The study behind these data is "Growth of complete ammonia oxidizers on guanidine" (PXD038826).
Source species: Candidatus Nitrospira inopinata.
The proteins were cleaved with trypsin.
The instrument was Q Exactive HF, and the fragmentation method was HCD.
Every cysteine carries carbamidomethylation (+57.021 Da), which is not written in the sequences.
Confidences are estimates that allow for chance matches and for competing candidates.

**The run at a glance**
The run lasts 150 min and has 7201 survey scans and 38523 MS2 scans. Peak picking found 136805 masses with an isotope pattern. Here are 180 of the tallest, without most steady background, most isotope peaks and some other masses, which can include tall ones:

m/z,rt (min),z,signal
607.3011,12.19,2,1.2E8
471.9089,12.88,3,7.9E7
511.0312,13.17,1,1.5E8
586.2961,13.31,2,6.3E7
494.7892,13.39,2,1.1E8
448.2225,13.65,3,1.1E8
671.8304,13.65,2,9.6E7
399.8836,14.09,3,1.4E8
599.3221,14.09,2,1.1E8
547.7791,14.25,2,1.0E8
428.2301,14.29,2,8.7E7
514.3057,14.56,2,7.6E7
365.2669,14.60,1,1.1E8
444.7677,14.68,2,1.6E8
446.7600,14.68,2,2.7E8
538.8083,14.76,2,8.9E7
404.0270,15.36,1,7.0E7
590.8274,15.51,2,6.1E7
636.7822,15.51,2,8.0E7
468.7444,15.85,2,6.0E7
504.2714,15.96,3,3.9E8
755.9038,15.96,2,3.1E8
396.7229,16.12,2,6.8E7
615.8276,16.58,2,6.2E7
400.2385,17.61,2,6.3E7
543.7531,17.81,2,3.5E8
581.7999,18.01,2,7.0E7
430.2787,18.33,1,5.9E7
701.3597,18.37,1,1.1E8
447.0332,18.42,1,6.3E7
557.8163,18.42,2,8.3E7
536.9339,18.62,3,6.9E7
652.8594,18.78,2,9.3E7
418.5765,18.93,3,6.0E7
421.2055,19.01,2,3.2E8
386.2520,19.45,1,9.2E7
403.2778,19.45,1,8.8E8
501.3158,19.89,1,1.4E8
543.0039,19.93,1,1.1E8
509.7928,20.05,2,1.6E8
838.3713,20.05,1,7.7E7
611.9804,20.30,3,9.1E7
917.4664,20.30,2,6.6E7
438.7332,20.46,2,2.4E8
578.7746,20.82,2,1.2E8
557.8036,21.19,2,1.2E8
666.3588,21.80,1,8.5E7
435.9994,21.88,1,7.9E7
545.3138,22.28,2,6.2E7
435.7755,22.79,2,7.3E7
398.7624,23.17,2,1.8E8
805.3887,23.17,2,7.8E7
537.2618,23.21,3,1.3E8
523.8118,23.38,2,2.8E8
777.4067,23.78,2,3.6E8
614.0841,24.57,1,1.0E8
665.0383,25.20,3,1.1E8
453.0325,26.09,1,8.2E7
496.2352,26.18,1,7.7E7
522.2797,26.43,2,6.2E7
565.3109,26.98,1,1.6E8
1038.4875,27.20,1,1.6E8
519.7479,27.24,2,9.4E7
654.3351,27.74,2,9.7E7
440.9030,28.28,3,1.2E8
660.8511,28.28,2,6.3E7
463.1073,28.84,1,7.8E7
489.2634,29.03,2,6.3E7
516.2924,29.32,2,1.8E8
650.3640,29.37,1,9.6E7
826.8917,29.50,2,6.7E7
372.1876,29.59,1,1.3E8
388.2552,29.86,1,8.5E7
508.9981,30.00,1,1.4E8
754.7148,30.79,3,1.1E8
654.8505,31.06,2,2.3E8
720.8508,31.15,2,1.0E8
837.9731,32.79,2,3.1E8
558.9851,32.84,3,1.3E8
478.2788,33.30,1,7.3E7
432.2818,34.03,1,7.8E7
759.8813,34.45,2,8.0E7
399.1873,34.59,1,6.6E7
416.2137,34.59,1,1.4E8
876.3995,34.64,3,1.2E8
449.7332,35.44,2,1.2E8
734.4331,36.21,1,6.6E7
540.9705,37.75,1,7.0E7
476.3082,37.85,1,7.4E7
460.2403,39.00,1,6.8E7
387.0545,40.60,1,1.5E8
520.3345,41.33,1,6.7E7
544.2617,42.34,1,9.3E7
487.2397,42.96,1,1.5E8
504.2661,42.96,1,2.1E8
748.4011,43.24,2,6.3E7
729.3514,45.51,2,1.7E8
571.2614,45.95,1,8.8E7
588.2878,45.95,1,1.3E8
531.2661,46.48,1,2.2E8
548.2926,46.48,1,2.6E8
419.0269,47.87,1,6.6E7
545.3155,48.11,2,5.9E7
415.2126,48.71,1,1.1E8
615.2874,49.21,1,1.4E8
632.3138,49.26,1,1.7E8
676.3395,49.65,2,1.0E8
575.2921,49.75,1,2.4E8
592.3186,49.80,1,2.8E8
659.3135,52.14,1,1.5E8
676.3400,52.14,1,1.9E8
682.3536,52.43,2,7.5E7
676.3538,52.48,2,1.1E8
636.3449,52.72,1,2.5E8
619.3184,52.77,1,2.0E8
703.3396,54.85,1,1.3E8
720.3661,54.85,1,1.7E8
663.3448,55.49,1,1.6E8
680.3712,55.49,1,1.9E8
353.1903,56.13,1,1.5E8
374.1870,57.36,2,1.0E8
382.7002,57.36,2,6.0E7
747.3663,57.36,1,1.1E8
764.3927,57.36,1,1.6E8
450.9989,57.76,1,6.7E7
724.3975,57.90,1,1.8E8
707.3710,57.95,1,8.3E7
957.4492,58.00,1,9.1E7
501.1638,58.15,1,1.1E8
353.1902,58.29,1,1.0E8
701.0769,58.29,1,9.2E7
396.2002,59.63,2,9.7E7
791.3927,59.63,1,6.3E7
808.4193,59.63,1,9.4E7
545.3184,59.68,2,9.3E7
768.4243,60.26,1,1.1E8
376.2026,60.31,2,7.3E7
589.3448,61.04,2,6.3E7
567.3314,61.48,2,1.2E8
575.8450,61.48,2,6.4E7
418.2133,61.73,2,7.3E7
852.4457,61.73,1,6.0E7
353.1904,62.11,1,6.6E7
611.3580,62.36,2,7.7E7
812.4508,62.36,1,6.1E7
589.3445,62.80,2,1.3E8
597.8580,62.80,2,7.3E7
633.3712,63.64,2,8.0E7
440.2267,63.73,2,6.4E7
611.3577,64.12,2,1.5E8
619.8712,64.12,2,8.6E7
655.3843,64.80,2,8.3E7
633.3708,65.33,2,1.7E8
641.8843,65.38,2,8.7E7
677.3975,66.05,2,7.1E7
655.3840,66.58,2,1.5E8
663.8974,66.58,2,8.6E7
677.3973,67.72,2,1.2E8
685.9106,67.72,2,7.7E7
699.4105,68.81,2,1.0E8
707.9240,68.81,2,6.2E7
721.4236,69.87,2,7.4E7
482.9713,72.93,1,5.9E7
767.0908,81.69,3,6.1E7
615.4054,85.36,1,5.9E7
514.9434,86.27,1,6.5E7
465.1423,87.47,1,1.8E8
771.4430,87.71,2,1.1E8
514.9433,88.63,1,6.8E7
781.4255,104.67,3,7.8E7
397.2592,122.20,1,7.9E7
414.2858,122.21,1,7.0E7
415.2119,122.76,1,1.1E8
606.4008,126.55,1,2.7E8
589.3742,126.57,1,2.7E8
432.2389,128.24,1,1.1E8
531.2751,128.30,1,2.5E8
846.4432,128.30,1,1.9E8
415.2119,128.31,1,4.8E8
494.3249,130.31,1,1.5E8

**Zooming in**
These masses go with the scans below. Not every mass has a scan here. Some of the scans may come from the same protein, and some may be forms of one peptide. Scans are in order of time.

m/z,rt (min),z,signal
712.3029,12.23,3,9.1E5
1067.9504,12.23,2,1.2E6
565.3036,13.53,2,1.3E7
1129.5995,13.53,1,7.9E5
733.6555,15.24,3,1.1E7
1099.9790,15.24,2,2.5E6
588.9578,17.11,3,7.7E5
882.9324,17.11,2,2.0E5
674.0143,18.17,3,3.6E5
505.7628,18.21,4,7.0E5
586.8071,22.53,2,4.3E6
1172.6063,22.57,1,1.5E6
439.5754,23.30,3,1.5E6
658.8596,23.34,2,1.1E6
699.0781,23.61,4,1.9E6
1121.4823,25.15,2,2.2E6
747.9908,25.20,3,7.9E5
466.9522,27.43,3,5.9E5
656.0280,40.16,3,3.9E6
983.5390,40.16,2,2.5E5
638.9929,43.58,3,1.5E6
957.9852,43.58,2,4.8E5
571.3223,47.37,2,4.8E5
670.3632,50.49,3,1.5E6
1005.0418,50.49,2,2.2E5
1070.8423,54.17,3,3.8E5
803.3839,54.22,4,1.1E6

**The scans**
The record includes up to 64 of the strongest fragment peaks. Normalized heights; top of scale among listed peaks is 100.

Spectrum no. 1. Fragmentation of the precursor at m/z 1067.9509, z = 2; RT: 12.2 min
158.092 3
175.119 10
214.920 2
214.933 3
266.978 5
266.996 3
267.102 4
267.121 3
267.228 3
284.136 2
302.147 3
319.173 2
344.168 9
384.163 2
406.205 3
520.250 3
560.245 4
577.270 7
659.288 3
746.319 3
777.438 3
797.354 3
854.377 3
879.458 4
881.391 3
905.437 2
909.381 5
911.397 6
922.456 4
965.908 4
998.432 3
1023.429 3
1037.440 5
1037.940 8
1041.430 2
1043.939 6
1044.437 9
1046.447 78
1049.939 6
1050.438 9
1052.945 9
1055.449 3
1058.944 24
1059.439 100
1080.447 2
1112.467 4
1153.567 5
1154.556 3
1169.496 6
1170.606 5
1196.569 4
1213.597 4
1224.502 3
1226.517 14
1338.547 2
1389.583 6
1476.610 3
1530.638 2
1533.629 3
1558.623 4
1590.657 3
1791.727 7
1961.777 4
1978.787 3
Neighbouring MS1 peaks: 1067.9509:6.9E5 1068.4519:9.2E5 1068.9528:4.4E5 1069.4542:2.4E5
Ranking:
1) (+43.01)-GSRGGSGGSYGGGGSGGGYGGGSGSR (0.85)
Annotation: parent-NH3++ at 1059.439 | parent-H2O++ at 1058.944 | y16+ at 1226.517 | y1+ at 175.119 | b3+ at 344.168 | y7+ at 577.270 | y23+ at 1791.727 | y11+ at 911.397 | y15+ at 1169.496 | y17+ at 1389.583 | y13-H2O+ at 1037.440 | b10+ at 909.381 | y24-NH3++ at 965.908 | b19+ at 1558.623 | y7-NH3+ at 560.245 | y14+ at 1112.467 | y19+ at 1533.629 | y9+ at 797.354 | y6+ at 520.250 | y1-NH3+ at 158.092 | y20+ at 1590.657 | y12+ at 998.432 | y13+ at 1055.449 | b9+ at 746.319 | y18+ at 1476.610 | b8+ at 659.288 | y10+ at 854.377 | b15+ at 1224.502 | y4+ at 406.205 | b12+ at 1023.429 | y3-NH3+ at 302.147 | a10+ at 881.391 | y3+ at 319.173 | b13+ at 1080.447 | b17+ at 1338.547 | a19+ at 1530.638 | b4-NH3+ at 384.163

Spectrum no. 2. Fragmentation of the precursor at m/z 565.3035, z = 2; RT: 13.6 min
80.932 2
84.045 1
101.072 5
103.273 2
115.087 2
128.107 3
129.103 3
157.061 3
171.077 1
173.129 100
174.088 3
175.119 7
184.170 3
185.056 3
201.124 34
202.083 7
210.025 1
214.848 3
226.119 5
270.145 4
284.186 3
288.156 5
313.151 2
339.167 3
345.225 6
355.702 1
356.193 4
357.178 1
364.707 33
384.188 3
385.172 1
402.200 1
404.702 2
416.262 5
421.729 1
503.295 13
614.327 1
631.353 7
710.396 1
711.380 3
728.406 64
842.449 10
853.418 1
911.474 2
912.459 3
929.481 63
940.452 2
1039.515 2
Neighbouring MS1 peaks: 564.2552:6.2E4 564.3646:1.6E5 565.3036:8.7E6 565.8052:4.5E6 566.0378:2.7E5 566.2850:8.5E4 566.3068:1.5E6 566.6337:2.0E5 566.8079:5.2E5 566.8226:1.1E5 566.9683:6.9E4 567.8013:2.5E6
Ranking:
1) TVSNPQSAGLR (0.99)
Annotation: a2+ at 173.129 | y7+ at 728.406 | y9+ at 929.481 | b2+ at 201.124 | y7++ at 364.707 | y5+ at 503.295 | y8+ at 842.449 | y1+ at 175.119 | y6+ at 631.353 | internal-SN at 202.083 | y3+ at 345.225 | Imm-Q at 101.072 | b3+ at 288.156 | internal-PQ at 226.119 | y4+ at 416.262 | b3-H2O+ at 270.145 | y7-NH3++ at 356.193 | y7-NH3+ at 711.380 | b4-H2O+ at 384.188 | y9-NH3+ at 912.459 | internal-SN-CO at 174.088 | y9-H2O+ at 911.474 | internal-PQS at 313.151 | y7-H2O++ at 355.702 | y6-NH3+ at 614.327 | b4+ at 402.200 | b4-NH3+ at 385.172 | y8++ at 421.729 | y7-H2O+ at 710.396 | Imm-Q-NH3 at 84.045

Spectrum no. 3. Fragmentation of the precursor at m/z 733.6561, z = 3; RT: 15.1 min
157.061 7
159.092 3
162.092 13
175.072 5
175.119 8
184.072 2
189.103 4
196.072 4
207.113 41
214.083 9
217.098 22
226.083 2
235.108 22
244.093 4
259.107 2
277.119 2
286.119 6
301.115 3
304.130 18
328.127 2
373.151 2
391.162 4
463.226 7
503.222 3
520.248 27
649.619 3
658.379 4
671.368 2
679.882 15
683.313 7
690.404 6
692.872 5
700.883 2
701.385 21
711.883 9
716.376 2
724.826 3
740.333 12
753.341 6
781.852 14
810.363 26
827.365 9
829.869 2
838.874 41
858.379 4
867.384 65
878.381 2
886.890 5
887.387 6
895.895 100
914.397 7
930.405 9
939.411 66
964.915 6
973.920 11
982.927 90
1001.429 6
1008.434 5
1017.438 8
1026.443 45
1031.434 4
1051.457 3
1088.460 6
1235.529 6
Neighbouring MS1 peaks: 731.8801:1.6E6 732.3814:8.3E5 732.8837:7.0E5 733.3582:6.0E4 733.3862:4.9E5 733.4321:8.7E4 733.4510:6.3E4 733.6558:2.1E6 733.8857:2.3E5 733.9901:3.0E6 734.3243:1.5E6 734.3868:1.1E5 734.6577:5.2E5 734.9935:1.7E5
Ranking:
1) FSSSGGGGGGGRFSSSSGYGGGSSR (0.99)
Annotation: y21++ at 895.895 | y23++ at 982.927 | y22++ at 939.411 | y20++ at 867.384 | y24++ at 1026.443 | y19++ at 838.874 | a2+ at 207.113 | y6+ at 520.248 | y18++ at 810.363 | b2+ at 235.108 | b2-H2O+ at 217.098 | b3-H2O+ at 304.130 | y17++ at 781.852 | y8+ at 740.333 | y23-H2O++ at 973.920 | y9+ at 827.365 | y22-H2O++ at 930.405 | y24-H2O++ at 1017.438 | y1+ at 175.119 | internal-SS-H2O at 157.061 | y7+ at 683.313 | y5+ at 463.226 | y10+ at 914.397 | y16++ at 753.341 | y13+ at 1235.529 | y21-NH3++ at 887.387 | y11+ at 1001.429 | y12+ at 1088.460 | y21-H2O++ at 886.890 | internal-SS at 175.072 | b4-H2O+ at 391.162 | y20-H2O++ at 858.379 | y6-NH3+ at 503.222 | y15++ at 724.826 | y19-H2O++ at 829.869

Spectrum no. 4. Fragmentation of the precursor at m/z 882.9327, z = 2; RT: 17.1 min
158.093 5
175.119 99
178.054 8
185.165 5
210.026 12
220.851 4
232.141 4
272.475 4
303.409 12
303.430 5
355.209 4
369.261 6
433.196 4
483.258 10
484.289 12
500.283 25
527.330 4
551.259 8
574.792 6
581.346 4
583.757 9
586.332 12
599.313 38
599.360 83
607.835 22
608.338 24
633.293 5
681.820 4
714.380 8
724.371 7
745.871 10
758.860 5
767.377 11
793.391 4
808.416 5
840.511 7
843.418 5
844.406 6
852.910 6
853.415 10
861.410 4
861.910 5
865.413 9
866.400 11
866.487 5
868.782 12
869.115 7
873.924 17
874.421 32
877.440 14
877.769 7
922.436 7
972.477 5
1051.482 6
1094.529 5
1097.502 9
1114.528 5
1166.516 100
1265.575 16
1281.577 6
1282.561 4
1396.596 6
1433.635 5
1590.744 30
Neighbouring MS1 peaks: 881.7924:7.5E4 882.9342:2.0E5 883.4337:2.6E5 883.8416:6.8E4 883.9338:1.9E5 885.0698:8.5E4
Ranking:
1) LVRDDGHEEDVPIDR (0.99)
Annotation: b10+ at 1166.516 | y1+ at 175.119 | y5+ at 599.360 | b5+ at 599.313 | parent-NH3++ at 874.421 | b14+ at 1590.744 | y4+ at 500.283 | parent-H2O++ at 873.924 | b11+ at 1265.575 | b4+ at 484.289 | y4-NH3+ at 483.258 | b10++ at 583.757 | y6+ at 714.380 | b8+ at 922.436 | b3+ at 369.261 | b9+ at 1051.482 | y11+ at 1281.577 | y12+ at 1396.596 | y1-NH3+ at 158.093 | b11++ at 633.293 | y7+ at 843.418 | a2+ at 185.165 | y8+ at 972.477 | b7+ at 793.391 | b12++ at 681.820 | y5-H2O+ at 581.346

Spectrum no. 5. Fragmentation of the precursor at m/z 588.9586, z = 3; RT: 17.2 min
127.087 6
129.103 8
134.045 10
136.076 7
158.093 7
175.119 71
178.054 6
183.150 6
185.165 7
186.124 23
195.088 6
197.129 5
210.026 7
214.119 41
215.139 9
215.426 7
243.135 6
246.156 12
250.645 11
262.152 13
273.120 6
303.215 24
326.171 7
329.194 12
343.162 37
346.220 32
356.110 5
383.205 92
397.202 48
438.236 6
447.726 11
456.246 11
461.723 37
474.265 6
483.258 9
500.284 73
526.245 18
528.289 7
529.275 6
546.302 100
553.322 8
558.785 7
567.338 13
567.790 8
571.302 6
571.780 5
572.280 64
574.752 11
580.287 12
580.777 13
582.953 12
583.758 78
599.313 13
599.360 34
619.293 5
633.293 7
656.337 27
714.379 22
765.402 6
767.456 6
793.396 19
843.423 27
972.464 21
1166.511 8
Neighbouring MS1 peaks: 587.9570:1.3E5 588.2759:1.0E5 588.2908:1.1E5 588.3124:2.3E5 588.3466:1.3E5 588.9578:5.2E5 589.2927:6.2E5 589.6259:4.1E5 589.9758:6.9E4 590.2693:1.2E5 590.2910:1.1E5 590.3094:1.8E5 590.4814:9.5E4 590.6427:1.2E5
The same neutral mass as scan 4, at another charge and at about the same time. The peaks in common include scan 4's b10+, b10++, b11++, y1+, y4+, y6+, y7+ and y8+.
Ranking:
1) LVRDDGHEEDVPIDR (0.99)
Annotation: b10++ at 583.758 | y4+ at 500.284 | y1+ at 175.119 | b7++ at 397.202 | b8++ at 461.723 | b6+ at 656.337 | y7+ at 843.423 | y6+ at 714.379 | y8+ at 972.464 | b7+ at 793.396 | b9++ at 526.245 | b5+ at 599.313 | parent-H2O+++ at 582.953 | b10-H2O++ at 574.752 | y4++ at 250.645 | y4-NH3+ at 483.258 | b10+ at 1166.511 | a2+ at 185.165 | internal-PID at 326.171 | b11++ at 633.293 | y1-NH3+ at 158.093 | internal-GH at 195.088 | a7+ at 765.402 | y2-NH3+ at 273.120 | internal-VP at 197.129

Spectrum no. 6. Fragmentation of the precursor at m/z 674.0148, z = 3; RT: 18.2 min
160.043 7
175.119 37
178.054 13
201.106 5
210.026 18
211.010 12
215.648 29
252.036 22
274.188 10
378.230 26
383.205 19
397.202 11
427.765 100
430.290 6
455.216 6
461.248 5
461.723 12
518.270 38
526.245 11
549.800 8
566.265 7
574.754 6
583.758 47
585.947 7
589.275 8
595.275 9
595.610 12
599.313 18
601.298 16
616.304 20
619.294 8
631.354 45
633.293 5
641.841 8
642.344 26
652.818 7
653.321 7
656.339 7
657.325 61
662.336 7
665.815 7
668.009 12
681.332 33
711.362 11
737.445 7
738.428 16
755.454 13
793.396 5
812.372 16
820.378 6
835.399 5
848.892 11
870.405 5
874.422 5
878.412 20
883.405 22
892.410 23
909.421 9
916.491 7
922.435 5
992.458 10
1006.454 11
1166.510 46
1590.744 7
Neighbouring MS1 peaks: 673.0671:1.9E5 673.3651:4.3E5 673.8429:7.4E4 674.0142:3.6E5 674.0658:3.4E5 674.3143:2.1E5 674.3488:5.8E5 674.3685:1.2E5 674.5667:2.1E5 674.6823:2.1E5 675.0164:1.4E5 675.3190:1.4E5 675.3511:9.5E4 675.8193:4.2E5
Relative to scan 5, this peptide measures about 255.17 Da heavier. Shared peaks include scan 5's b7+, b7++, b8++, b9++, b10+, b10++, b11++ and y1+. Shifted by that mass, divided by the ion's charge: that scan's y4+ to 755.454 (y6+ here), y4++ to 378.230 (y6++ here).
Ranking:
1) LVRDDGHEEDVPIDRVR (0.99)
Annotation: y7++ at 427.765 | b10++ at 583.758 | b10+ at 1166.510 | y1+ at 175.119 | y3++ at 215.648 | y6++ at 378.230 | b5+ at 599.313 | y6-NH3+ at 738.428 | y6+ at 755.454 | b8++ at 461.723 | parent-H2O+++ at 668.009 | y12++ at 711.362 | b9++ at 526.245 | b7++ at 397.202 | y2+ at 274.188 | y9++ at 549.800 | b6+ at 656.339 | b14+ at 1590.744 | y6-H2O+ at 737.445 | b10-H2O++ at 574.754 | y3+ at 430.290 | b7+ at 793.396 | b11++ at 633.293 | b8+ at 922.435

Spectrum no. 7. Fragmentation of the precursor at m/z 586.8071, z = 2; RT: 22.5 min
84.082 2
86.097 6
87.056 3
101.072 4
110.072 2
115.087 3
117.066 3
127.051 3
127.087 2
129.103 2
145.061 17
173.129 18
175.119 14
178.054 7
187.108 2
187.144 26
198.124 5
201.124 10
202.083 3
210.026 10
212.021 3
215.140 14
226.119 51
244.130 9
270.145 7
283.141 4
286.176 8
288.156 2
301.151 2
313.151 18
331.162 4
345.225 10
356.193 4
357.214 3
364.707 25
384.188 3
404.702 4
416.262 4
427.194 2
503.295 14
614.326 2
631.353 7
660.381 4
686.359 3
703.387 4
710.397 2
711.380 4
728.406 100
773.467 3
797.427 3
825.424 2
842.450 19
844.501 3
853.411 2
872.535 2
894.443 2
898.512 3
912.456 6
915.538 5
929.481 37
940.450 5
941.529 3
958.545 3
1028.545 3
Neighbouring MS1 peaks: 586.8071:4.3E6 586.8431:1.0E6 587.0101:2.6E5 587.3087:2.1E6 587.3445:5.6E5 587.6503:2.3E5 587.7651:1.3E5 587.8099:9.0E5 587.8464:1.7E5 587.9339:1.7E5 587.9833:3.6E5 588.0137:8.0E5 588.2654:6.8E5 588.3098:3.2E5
Compared with scan 2, the neutral mass is about 43.01 Da heavier. Recurring here: that scan's y3+, y4+, y5+, y6+, y7+, y7++, y8+ and y9+. Shifted by that mass: that scan's b2+ to 244.130, b3+ to 331.162.
Ranking:
1) (+43.01)-TVSNPQSAGLR (0.90)
Annotation: y7+ at 728.406 | b2-H2O+ at 226.119 | y9+ at 929.481 | y7++ at 364.707 | y8+ at 842.450 | b3-H2O+ at 313.151 | b1+ at 145.061 | y5+ at 503.295 | y1+ at 175.119 | y3+ at 345.225 | b2+ at 244.130 | y6+ at 631.353 | y9-NH3+ at 912.456 | Imm-L/I at 86.097 | internal-VSN-H2O at 283.141 | Imm-Q at 101.072 | y4+ at 416.262 | y7-NH3++ at 356.193 | b3+ at 331.162 | y7-NH3+ at 711.380 | y10+ at 1028.545 | Imm-N at 87.056 | internal-PQSA at 384.188 | a1+ at 117.066 | internal-SN at 202.083 | b4-H2O+ at 427.194 | internal-VSN at 301.151 | y6-NH3+ at 614.326 | y8-NH3+ at 825.424 | y7-H2O+ at 710.397 | internal-VS at 187.108

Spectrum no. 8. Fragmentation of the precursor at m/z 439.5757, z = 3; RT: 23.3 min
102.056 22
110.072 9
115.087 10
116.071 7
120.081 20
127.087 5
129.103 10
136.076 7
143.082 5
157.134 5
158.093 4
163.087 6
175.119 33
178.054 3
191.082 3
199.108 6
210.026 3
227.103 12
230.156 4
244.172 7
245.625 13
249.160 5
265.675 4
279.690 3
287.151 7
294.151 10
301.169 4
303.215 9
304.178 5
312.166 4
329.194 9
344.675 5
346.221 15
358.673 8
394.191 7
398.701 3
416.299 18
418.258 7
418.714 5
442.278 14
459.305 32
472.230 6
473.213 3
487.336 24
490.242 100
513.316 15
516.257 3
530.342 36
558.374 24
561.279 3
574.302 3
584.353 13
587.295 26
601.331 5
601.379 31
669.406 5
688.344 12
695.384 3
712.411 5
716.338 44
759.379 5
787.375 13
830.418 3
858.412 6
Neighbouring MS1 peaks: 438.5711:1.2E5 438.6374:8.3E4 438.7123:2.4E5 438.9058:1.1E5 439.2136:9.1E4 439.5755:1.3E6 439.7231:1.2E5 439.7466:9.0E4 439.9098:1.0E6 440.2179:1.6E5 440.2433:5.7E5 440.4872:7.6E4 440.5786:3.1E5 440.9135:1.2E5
Ranking:
1) FRADPEAALK(+43.01)R (0.90)
Annotation: b4+ at 490.242 | b6+ at 716.338 | y4+ at 530.342 | y1+ at 175.119 | y3+ at 459.305 | y5+ at 601.379 | b5+ at 587.295 | Imm-E at 102.056 | Imm-F at 120.081 | y2+ at 346.221 | y4-NH3+ at 513.316 | y3-NH3+ at 442.278 | b7+ at 787.375 | y5-NH3+ at 584.353 | b4++ at 245.625 | internal-PE at 227.103 | a6+ at 688.344 | b5++ at 294.151 | internal-AA-CO at 115.087 | y2-NH3+ at 329.194 | b6++ at 358.673 | b2-NH3+ at 287.151 | b7++ at 394.191 | internal-PE-CO at 199.108 | b4-H2O+ at 472.230 | b8+ at 858.412 | b2+ at 304.178 | internal-AA at 143.082 | y6-H2O+ at 712.411 | a7+ at 759.379 | y4++ at 265.675 | y3++ at 230.156 | y1-NH3+ at 158.093 | b4-NH3+ at 473.213 | a8+ at 830.418

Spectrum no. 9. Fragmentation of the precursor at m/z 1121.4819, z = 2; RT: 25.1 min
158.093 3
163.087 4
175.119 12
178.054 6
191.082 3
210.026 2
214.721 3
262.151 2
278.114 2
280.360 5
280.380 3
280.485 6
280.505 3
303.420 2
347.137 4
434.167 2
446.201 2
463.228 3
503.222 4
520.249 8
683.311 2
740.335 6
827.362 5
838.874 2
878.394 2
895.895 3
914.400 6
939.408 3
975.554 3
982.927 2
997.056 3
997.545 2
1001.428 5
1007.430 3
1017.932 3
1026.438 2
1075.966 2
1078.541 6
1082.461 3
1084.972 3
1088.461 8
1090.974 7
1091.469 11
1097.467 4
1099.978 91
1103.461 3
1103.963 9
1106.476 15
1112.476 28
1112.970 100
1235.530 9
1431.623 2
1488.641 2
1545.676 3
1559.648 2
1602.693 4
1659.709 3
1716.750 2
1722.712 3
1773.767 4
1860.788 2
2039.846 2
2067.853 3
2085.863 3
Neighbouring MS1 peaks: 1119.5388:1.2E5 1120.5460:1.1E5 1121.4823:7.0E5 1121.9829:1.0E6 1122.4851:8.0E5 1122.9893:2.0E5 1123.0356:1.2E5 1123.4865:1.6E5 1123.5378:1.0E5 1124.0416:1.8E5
Against scan 3, this peptide measures about 43.00 Da heavier. Shared peaks include scan 3's y11+, y12+, y13+, y19++, y21++, y22++, y23++ and y24++. Moved by the same mass: that scan's b2+ to 278.114.
Ranking:
1) (+43.01)-FSSSGGGGGGGRFSSSSGYGGGSSR (0.90)
Annotation: parent-NH3++ at 1112.970 | parent-H2O++ at 1112.476 | y1+ at 175.119 | y13+ at 1235.530 | y12+ at 1088.461 | y6+ at 520.249 | y10+ at 914.400 | y8+ at 740.335 | y11+ at 1001.428 | y9+ at 827.362 | y6-NH3+ at 503.222 | b3-H2O+ at 347.137 | y21-NH3+ at 1773.767 | a1+ at 163.087 | y18-NH3+ at 1602.693 | b24+ at 2067.853 | y5+ at 463.228 | b1+ at 191.082 | y22++ at 939.408 | y24-NH3++ at 1017.932 | y21++ at 895.895 | b19+ at 1722.712 | y1-NH3+ at 158.093 | b12+ at 1007.430 | y19-NH3+ at 1659.709 | y17-NH3+ at 1545.676 | y2+ at 262.151 | y24++ at 1026.438 | y22-NH3+ at 1860.788 | y15-NH3+ at 1431.623 | y16-NH3+ at 1488.641 | b18+ at 1559.648 | y7+ at 683.311 | y23++ at 982.927 | b4-H2O+ at 434.167 | y19++ at 838.874 | a24+ at 2039.846 | y5-NH3+ at 446.201 | b2+ at 278.114

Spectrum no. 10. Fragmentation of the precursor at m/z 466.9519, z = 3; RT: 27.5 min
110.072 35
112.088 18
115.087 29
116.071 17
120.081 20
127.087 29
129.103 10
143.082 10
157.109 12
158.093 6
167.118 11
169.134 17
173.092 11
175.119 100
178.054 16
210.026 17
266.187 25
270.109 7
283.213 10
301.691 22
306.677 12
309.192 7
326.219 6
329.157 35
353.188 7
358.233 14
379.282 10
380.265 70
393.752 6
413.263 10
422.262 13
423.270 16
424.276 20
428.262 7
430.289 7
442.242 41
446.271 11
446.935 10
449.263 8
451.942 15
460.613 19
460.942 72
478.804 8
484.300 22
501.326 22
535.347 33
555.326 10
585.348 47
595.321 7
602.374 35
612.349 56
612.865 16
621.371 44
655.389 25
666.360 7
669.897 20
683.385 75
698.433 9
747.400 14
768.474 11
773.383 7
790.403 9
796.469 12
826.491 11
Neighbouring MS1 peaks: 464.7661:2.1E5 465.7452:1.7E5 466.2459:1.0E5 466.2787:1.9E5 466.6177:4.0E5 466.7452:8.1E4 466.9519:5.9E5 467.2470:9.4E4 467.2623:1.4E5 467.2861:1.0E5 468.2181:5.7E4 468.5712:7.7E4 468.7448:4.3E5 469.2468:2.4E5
Ranking:
1) RGDLIGAITAVRR picked at isotope +1 (0.99)
Annotation: y1+ at 175.119 | b7+ at 683.385 | parent-NH3+++ at 460.942 | b6+ at 612.349 | y5-NH3+ at 585.348 | y12++ at 621.371 | b4+ at 442.242 | b3+ at 329.157 | y5+ at 602.374 | y10++ at 535.347 | a7+ at 655.389 | y5++ at 301.691 | y4-NH3+ at 484.300 | y4+ at 501.326 | parent-H2O+++ at 460.613 | Imm-R-NH3 at 112.088 | y6++ at 358.233 | y8++ at 422.262 | b8+ at 796.469 | b6++ at 306.677 | y1-H2O+ at 157.109 | a8+ at 768.474 | y8-NH3+ at 826.491 | internal-TA at 173.092 | b5+ at 555.326 | y3-NH3+ at 413.263 | y6-NH3+ at 698.433 | y9++ at 478.804 | b9++ at 449.263 | y3+ at 430.289 | b7-NH3+ at 666.360 | internal-TAVR at 428.262 | b6-NH3+ at 595.321 | y1-NH3+ at 158.093 | y7++ at 393.752

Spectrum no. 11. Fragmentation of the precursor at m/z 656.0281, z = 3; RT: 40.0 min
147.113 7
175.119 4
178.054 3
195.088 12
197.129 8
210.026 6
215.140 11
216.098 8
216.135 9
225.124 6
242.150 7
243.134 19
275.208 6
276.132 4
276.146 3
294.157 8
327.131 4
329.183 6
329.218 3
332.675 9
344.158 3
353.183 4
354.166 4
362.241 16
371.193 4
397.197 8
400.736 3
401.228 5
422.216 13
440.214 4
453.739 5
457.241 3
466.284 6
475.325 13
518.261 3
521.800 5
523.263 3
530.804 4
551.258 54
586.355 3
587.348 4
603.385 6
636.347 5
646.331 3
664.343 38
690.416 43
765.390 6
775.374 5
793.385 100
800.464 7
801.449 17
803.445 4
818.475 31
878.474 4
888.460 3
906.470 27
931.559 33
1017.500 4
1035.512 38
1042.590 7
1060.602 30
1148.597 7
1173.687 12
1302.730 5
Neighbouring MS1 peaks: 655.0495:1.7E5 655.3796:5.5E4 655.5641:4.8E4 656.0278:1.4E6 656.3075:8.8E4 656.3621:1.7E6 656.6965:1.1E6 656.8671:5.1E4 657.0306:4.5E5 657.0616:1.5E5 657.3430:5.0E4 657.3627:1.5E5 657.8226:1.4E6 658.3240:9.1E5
Ranking:
1) HGVQELEIELQSQLSKK (0.99)
Annotation: b7+ at 793.385 | b5+ at 551.258 | y6+ at 690.416 | b6+ at 664.343 | b9+ at 1035.512 | y8+ at 931.559 | y7+ at 818.475 | y9+ at 1060.602 | b8+ at 906.470 | internal-EL at 243.134 | y7-NH3+ at 801.449 | y3+ at 362.241 | b4+ at 422.216 | y4+ at 475.325 | y10+ at 1173.687 | b2+ at 195.088 | internal-EL-CO at 215.140 | internal-SK at 216.135 | b6++ at 332.675 | b7++ at 397.197 | b3+ at 294.157 | internal-QS at 216.098 | y9-H2O+ at 1042.590 | internal-LQ at 242.150 | y7-H2O+ at 800.464 | b10+ at 1148.597 | y1+ at 147.113 | y8++ at 466.284 | y2+ at 275.208 | internal-LQS at 329.183 | internal-EL-H2O at 225.124 | y5+ at 603.385 | a7+ at 765.390 | y11+ at 1302.730 | b7-H2O+ at 775.374 | a6+ at 636.347 | y9-H2O++ at 521.800 | y7-NH3++ at 401.228 | b8++ at 453.739 | a8+ at 878.474 | b9-H2O+ at 1017.500 | b5++ at 276.132 | y10++ at 587.348 | internal-QEL at 371.193 | y9++ at 530.804 | internal-QEL-H2O at 353.183 | a5+ at 523.263 | internal-LQSQ at 457.241 | b3-H2O+ at 276.146 | y7-H2O++ at 400.736 | b9++ at 518.261 | y5-NH3+ at 586.355 | b8-H2O+ at 888.460 | internal-QSQ at 344.158 | b6-H2O+ at 646.331 | internal-LSK at 329.218

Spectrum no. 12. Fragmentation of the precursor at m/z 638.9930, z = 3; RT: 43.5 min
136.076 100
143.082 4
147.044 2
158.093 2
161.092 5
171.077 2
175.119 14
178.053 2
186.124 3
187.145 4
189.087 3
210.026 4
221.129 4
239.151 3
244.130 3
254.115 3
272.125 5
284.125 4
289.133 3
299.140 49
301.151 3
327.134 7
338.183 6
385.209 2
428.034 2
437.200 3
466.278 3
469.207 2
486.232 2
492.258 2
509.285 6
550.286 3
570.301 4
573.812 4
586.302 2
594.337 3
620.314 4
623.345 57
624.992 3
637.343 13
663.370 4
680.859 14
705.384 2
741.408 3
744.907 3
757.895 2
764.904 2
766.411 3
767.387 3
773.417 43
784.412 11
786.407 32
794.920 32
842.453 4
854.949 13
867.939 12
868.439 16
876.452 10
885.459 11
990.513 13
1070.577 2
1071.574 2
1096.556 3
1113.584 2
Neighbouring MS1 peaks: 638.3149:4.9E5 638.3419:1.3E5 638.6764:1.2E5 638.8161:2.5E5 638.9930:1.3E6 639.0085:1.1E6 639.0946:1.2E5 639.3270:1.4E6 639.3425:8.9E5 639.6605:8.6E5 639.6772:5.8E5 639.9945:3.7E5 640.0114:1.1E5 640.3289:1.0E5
Ranking:
1) YYGK(+43.01)DVRPTEILMMR (0.90)
Annotation: Imm-Y at 136.076 | y10++ at 623.345 | a2+ at 299.140 | y13++ at 794.920 | y13-NH3++ at 786.407 | y14-NH3++ isotope at 868.439 | y11++ at 680.859 | y1+ at 175.119 | y8+ at 990.513 | y14-NH3++ at 867.939 | y14++ at 876.452 | b2+ at 327.134 | y5+ at 663.370 | y9++ at 573.812 | y4+ at 550.286 | y2-NH3+ at 289.133 | y3+ at 437.200 | y12++ at 766.411 | y12-NH3++ at 757.895 | y1-NH3+ at 158.093

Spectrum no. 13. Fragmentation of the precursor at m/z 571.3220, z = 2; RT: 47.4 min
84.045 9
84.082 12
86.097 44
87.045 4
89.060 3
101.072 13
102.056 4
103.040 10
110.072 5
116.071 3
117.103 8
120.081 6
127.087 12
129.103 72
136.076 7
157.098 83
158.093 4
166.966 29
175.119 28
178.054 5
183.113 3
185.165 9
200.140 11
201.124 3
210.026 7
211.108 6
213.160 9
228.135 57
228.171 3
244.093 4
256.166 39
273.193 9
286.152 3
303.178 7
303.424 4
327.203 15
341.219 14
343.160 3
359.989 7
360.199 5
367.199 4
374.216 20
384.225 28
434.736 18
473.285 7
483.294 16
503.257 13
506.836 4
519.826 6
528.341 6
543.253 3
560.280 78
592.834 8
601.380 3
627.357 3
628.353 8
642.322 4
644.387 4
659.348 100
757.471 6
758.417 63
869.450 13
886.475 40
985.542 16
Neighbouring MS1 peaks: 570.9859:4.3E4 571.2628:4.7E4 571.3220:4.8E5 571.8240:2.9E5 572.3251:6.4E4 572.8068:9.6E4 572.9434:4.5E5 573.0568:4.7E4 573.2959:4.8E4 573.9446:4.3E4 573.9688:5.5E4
Ranking:
1) (+43.01)-IVQVVGEAQR (0.85)
Annotation: y6+ at 659.348 | b1+ at 157.098 | y5+ at 560.280 | a1+ at 129.103 | y7+ at 758.417 | internal-VQ at 228.135 | Imm-L/I at 86.097 | y8+ at 886.475 | b2+ at 256.166 | b3+ at 384.225 | y1+ at 175.119 | y3+ at 374.216 | y8-H2O++ at 434.736 | y9+ at 985.542 | b4+ at 483.294 | internal-VQV at 327.203 | y8-NH3+ at 869.450 | Imm-Q at 101.072 | y4+ at 503.257 | internal-VQ-CO at 200.140 | Imm-E-H2O at 84.045 | y2+ at 303.178 | Imm-E at 102.056 | b3-NH3+ at 367.199 | y6-NH3+ at 642.322 | y1-NH3+ at 158.093 | y2-NH3+ at 286.152 | y5-NH3+ at 543.253 | a2+ at 228.171

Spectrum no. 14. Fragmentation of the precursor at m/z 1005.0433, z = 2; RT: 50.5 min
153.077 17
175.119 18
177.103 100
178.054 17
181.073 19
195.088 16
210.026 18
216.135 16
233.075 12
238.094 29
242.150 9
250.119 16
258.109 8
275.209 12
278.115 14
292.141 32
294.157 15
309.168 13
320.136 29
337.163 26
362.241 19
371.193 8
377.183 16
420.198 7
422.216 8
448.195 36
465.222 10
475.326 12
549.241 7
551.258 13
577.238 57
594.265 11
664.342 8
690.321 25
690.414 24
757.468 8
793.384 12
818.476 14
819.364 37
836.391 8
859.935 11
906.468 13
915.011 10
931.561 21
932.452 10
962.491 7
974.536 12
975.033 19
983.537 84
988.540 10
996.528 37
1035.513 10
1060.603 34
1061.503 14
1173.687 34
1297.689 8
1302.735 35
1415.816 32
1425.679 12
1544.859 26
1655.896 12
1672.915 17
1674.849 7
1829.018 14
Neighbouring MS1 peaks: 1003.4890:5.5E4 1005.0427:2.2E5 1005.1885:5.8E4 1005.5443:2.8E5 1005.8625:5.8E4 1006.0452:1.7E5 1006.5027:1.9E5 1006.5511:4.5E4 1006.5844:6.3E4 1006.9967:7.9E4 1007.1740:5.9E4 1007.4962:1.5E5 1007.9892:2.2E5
Compared with scan 11, the neutral mass is about 43.01 Da heavier. Recurring here: scan 11's y3+, y4+, y6+, y7+, y8+, y9+, y10+ and y11+. Moved by the same mass: that scan's b2+ to 238.094, b3+ to 337.163, b4+ to 465.222, b5+ to 594.265, b7+ to 836.391.
Ranking:
1) (+43.01)-HGVQELEIELQSQLSKK (0.90)
Annotation: b5-NH3+ at 577.238 | parent-NH3++ at 996.528 | b7-NH3+ at 819.364 | b4-NH3+ at 448.195 | y11+ at 1302.735 | y9+ at 1060.603 | y10+ at 1173.687 | y12+ at 1415.816 | b2+ at 238.094 | b3+ at 337.163 | y13+ at 1544.859 | b6-NH3+ at 690.321 | y6+ at 690.414 | y8+ at 931.561 | b1+ at 181.073 | y3+ at 362.241 | y14+ at 1672.915 | a1+ at 153.077 | internal-SK at 216.135 | b9-NH3+ at 1061.503 | y16+ at 1829.018 | y7+ at 818.476 | a3+ at 309.168 | y4+ at 475.326 | y2+ at 275.209 | y14-NH3+ at 1655.896 | b5+ at 594.265 | b8-NH3+ at 932.452 | y16++ at 915.011 | b4+ at 465.222 | internal-LQ at 242.150 | internal-QE at 258.109 | b7+ at 836.391 | internal-QEL at 371.193

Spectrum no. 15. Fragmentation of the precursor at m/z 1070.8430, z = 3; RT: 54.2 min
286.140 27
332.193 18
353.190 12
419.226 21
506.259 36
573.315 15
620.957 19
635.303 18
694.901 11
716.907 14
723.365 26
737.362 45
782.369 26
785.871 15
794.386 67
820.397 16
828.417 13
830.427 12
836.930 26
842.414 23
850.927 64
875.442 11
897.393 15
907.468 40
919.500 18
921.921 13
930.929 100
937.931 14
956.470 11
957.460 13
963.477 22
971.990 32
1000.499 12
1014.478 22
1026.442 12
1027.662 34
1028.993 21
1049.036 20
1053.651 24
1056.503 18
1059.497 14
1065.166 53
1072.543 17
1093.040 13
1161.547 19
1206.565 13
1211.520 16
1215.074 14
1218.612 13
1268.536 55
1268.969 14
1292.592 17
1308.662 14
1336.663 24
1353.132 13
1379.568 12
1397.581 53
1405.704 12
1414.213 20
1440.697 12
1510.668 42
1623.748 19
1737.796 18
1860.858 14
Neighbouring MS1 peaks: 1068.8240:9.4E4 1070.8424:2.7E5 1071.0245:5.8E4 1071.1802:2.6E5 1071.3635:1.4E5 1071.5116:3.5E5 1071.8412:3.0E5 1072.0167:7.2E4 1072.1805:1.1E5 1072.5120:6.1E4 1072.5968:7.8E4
Ranking:
1) MRLEK(+43.01)EIETYHNLLEGGQEDFESSGAGK (0.85)
Annotation: b12++ at 794.386 | b13++ at 850.927 | y13+ at 1268.536 | parent-NH3+++ at 1065.166 | y14+ at 1397.581 | b11++ at 737.362 | y15+ at 1510.668 | b14++ at 907.468 | y6+ at 506.259 | b15++ at 971.990 | y8+ at 782.369 | b10+ at 1336.663 | b13-NH3++ at 842.414 | b15-NH3++ at 963.477 | y5+ at 419.226 | y16+ at 1623.748 | y4+ at 332.193 | y7+ at 635.303 | y17+ at 1737.796 | b8+ at 1072.543 | y12+ at 1211.520 | b12-NH3++ at 785.871 | y9+ at 897.393 | y18++ at 937.931 | b20++ at 1215.074 | a10+ at 1308.662 | b22++ at 1353.132 | b20-NH3++ at 1206.565 | b18++ at 1093.040 | y10+ at 1026.442 | y14-H2O+ at 1379.568 | b6+ at 830.427 | b16++ at 1000.499

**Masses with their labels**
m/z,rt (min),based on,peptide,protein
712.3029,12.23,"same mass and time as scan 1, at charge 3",(+43.01)-GSRGGSGGSYGGGGSGGGYGGGSGSR,"KRT9 of Homo sapiens (or a close relative), a contaminant"
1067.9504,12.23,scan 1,(+43.01)-GSRGGSGGSYGGGGSGGGYGGGSGSR,"KRT9 of Homo sapiens (or a close relative), a contaminant"
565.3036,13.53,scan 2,TVSNPQSAGLR,Ysc84 actin-binding domain-containing protein (A0A0S4KR67)
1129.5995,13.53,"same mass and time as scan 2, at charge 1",TVSNPQSAGLR,Ysc84 actin-binding domain-containing protein (A0A0S4KR67)
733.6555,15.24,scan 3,FSSSGGGGGGGRFSSSSGYGGGSSR,"KRT9 of Homo sapiens (or a close relative), a contaminant"
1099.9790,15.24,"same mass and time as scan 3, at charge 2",FSSSGGGGGGGRFSSSSGYGGGSSR,"KRT9 of Homo sapiens (or a close relative), a contaminant"
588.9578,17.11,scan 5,LVRDDGHEEDVPIDR,copA
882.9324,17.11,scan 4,LVRDDGHEEDVPIDR,copA
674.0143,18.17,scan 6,LVRDDGHEEDVPIDRVR,copA
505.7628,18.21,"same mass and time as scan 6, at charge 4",LVRDDGHEEDVPIDRVR,copA
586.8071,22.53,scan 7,(+43.01)-TVSNPQSAGLR,Ysc84 actin-binding domain-containing protein (A0A0S4KR67)
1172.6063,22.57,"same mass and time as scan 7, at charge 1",(+43.01)-TVSNPQSAGLR,Ysc84 actin-binding domain-containing protein (A0A0S4KR67)
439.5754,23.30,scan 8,FRADPEAALK(+43.01)R,copA
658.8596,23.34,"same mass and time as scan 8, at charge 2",FRADPEAALK(+43.01)R,copA
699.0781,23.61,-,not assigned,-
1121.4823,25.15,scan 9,(+43.01)-FSSSGGGGGGGRFSSSSGYGGGSSR,"KRT9 of Homo sapiens (or a close relative), a contaminant"
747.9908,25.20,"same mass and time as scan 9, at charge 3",(+43.01)-FSSSGGGGGGGRFSSSSGYGGGSSR,"KRT9 of Homo sapiens (or a close relative), a contaminant"
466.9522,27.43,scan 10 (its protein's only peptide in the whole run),RGDLIGAITAVRR picked at isotope +1,50S ribosomal protein L7/L12 (A0A0S4KNK9) (rests on one peptide)
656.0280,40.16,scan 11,HGVQELEIELQSQLSKK,"KRT9 of Homo sapiens (or a close relative), a contaminant"
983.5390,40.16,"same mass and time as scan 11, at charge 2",HGVQELEIELQSQLSKK,"KRT9 of Homo sapiens (or a close relative), a contaminant"
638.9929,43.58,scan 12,YYGK(+43.01)DVRPTEILMMR,Ysc84 actin-binding domain-containing protein (A0A0S4KR67)
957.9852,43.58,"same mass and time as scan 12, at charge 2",YYGK(+43.01)DVRPTEILMMR,Ysc84 actin-binding domain-containing protein (A0A0S4KR67)
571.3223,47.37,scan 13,(+43.01)-IVQVVGEAQR,copA
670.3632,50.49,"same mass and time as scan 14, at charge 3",(+43.01)-HGVQELEIELQSQLSKK,"KRT9 of Homo sapiens (or a close relative), a contaminant"
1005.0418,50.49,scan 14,(+43.01)-HGVQELEIELQSQLSKK,"KRT9 of Homo sapiens (or a close relative), a contaminant"
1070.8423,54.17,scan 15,MRLEK(+43.01)EIETYHNLLEGGQEDFESSGAGK,"KRT9 of Homo sapiens (or a close relative), a contaminant"
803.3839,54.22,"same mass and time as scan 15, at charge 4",MRLEK(+43.01)EIETYHNLLEGGQEDFESSGAGK,"KRT9 of Homo sapiens (or a close relative), a contaminant"

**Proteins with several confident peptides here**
- Scans 1, 3, 9, 11, 14 and 15: 4 peptides of Keratin, type I cytoskeletal 9 (KRT9, P35527, Homo sapiens), a common contaminant. These scans cover residues 35-59, 375-391, 445-472 and 488-513 of its 623 residues.
- Scans 2, 7 and 12: 2 peptides of Ysc84 actin-binding domain-containing protein (NITINOP_0833, A0A0S4KR67, Candidatus Nitrospira). These scans cover residues 198-223 of its 251 residues.
- Scans 4, 5, 6, 8 and 13: 4 peptides of Copper-exporting ATPase (copA, A0A0S4KSN7, Candidatus Nitrospira). These scans cover residues 40-50, 353-369 and 442-451 of its 865 residues.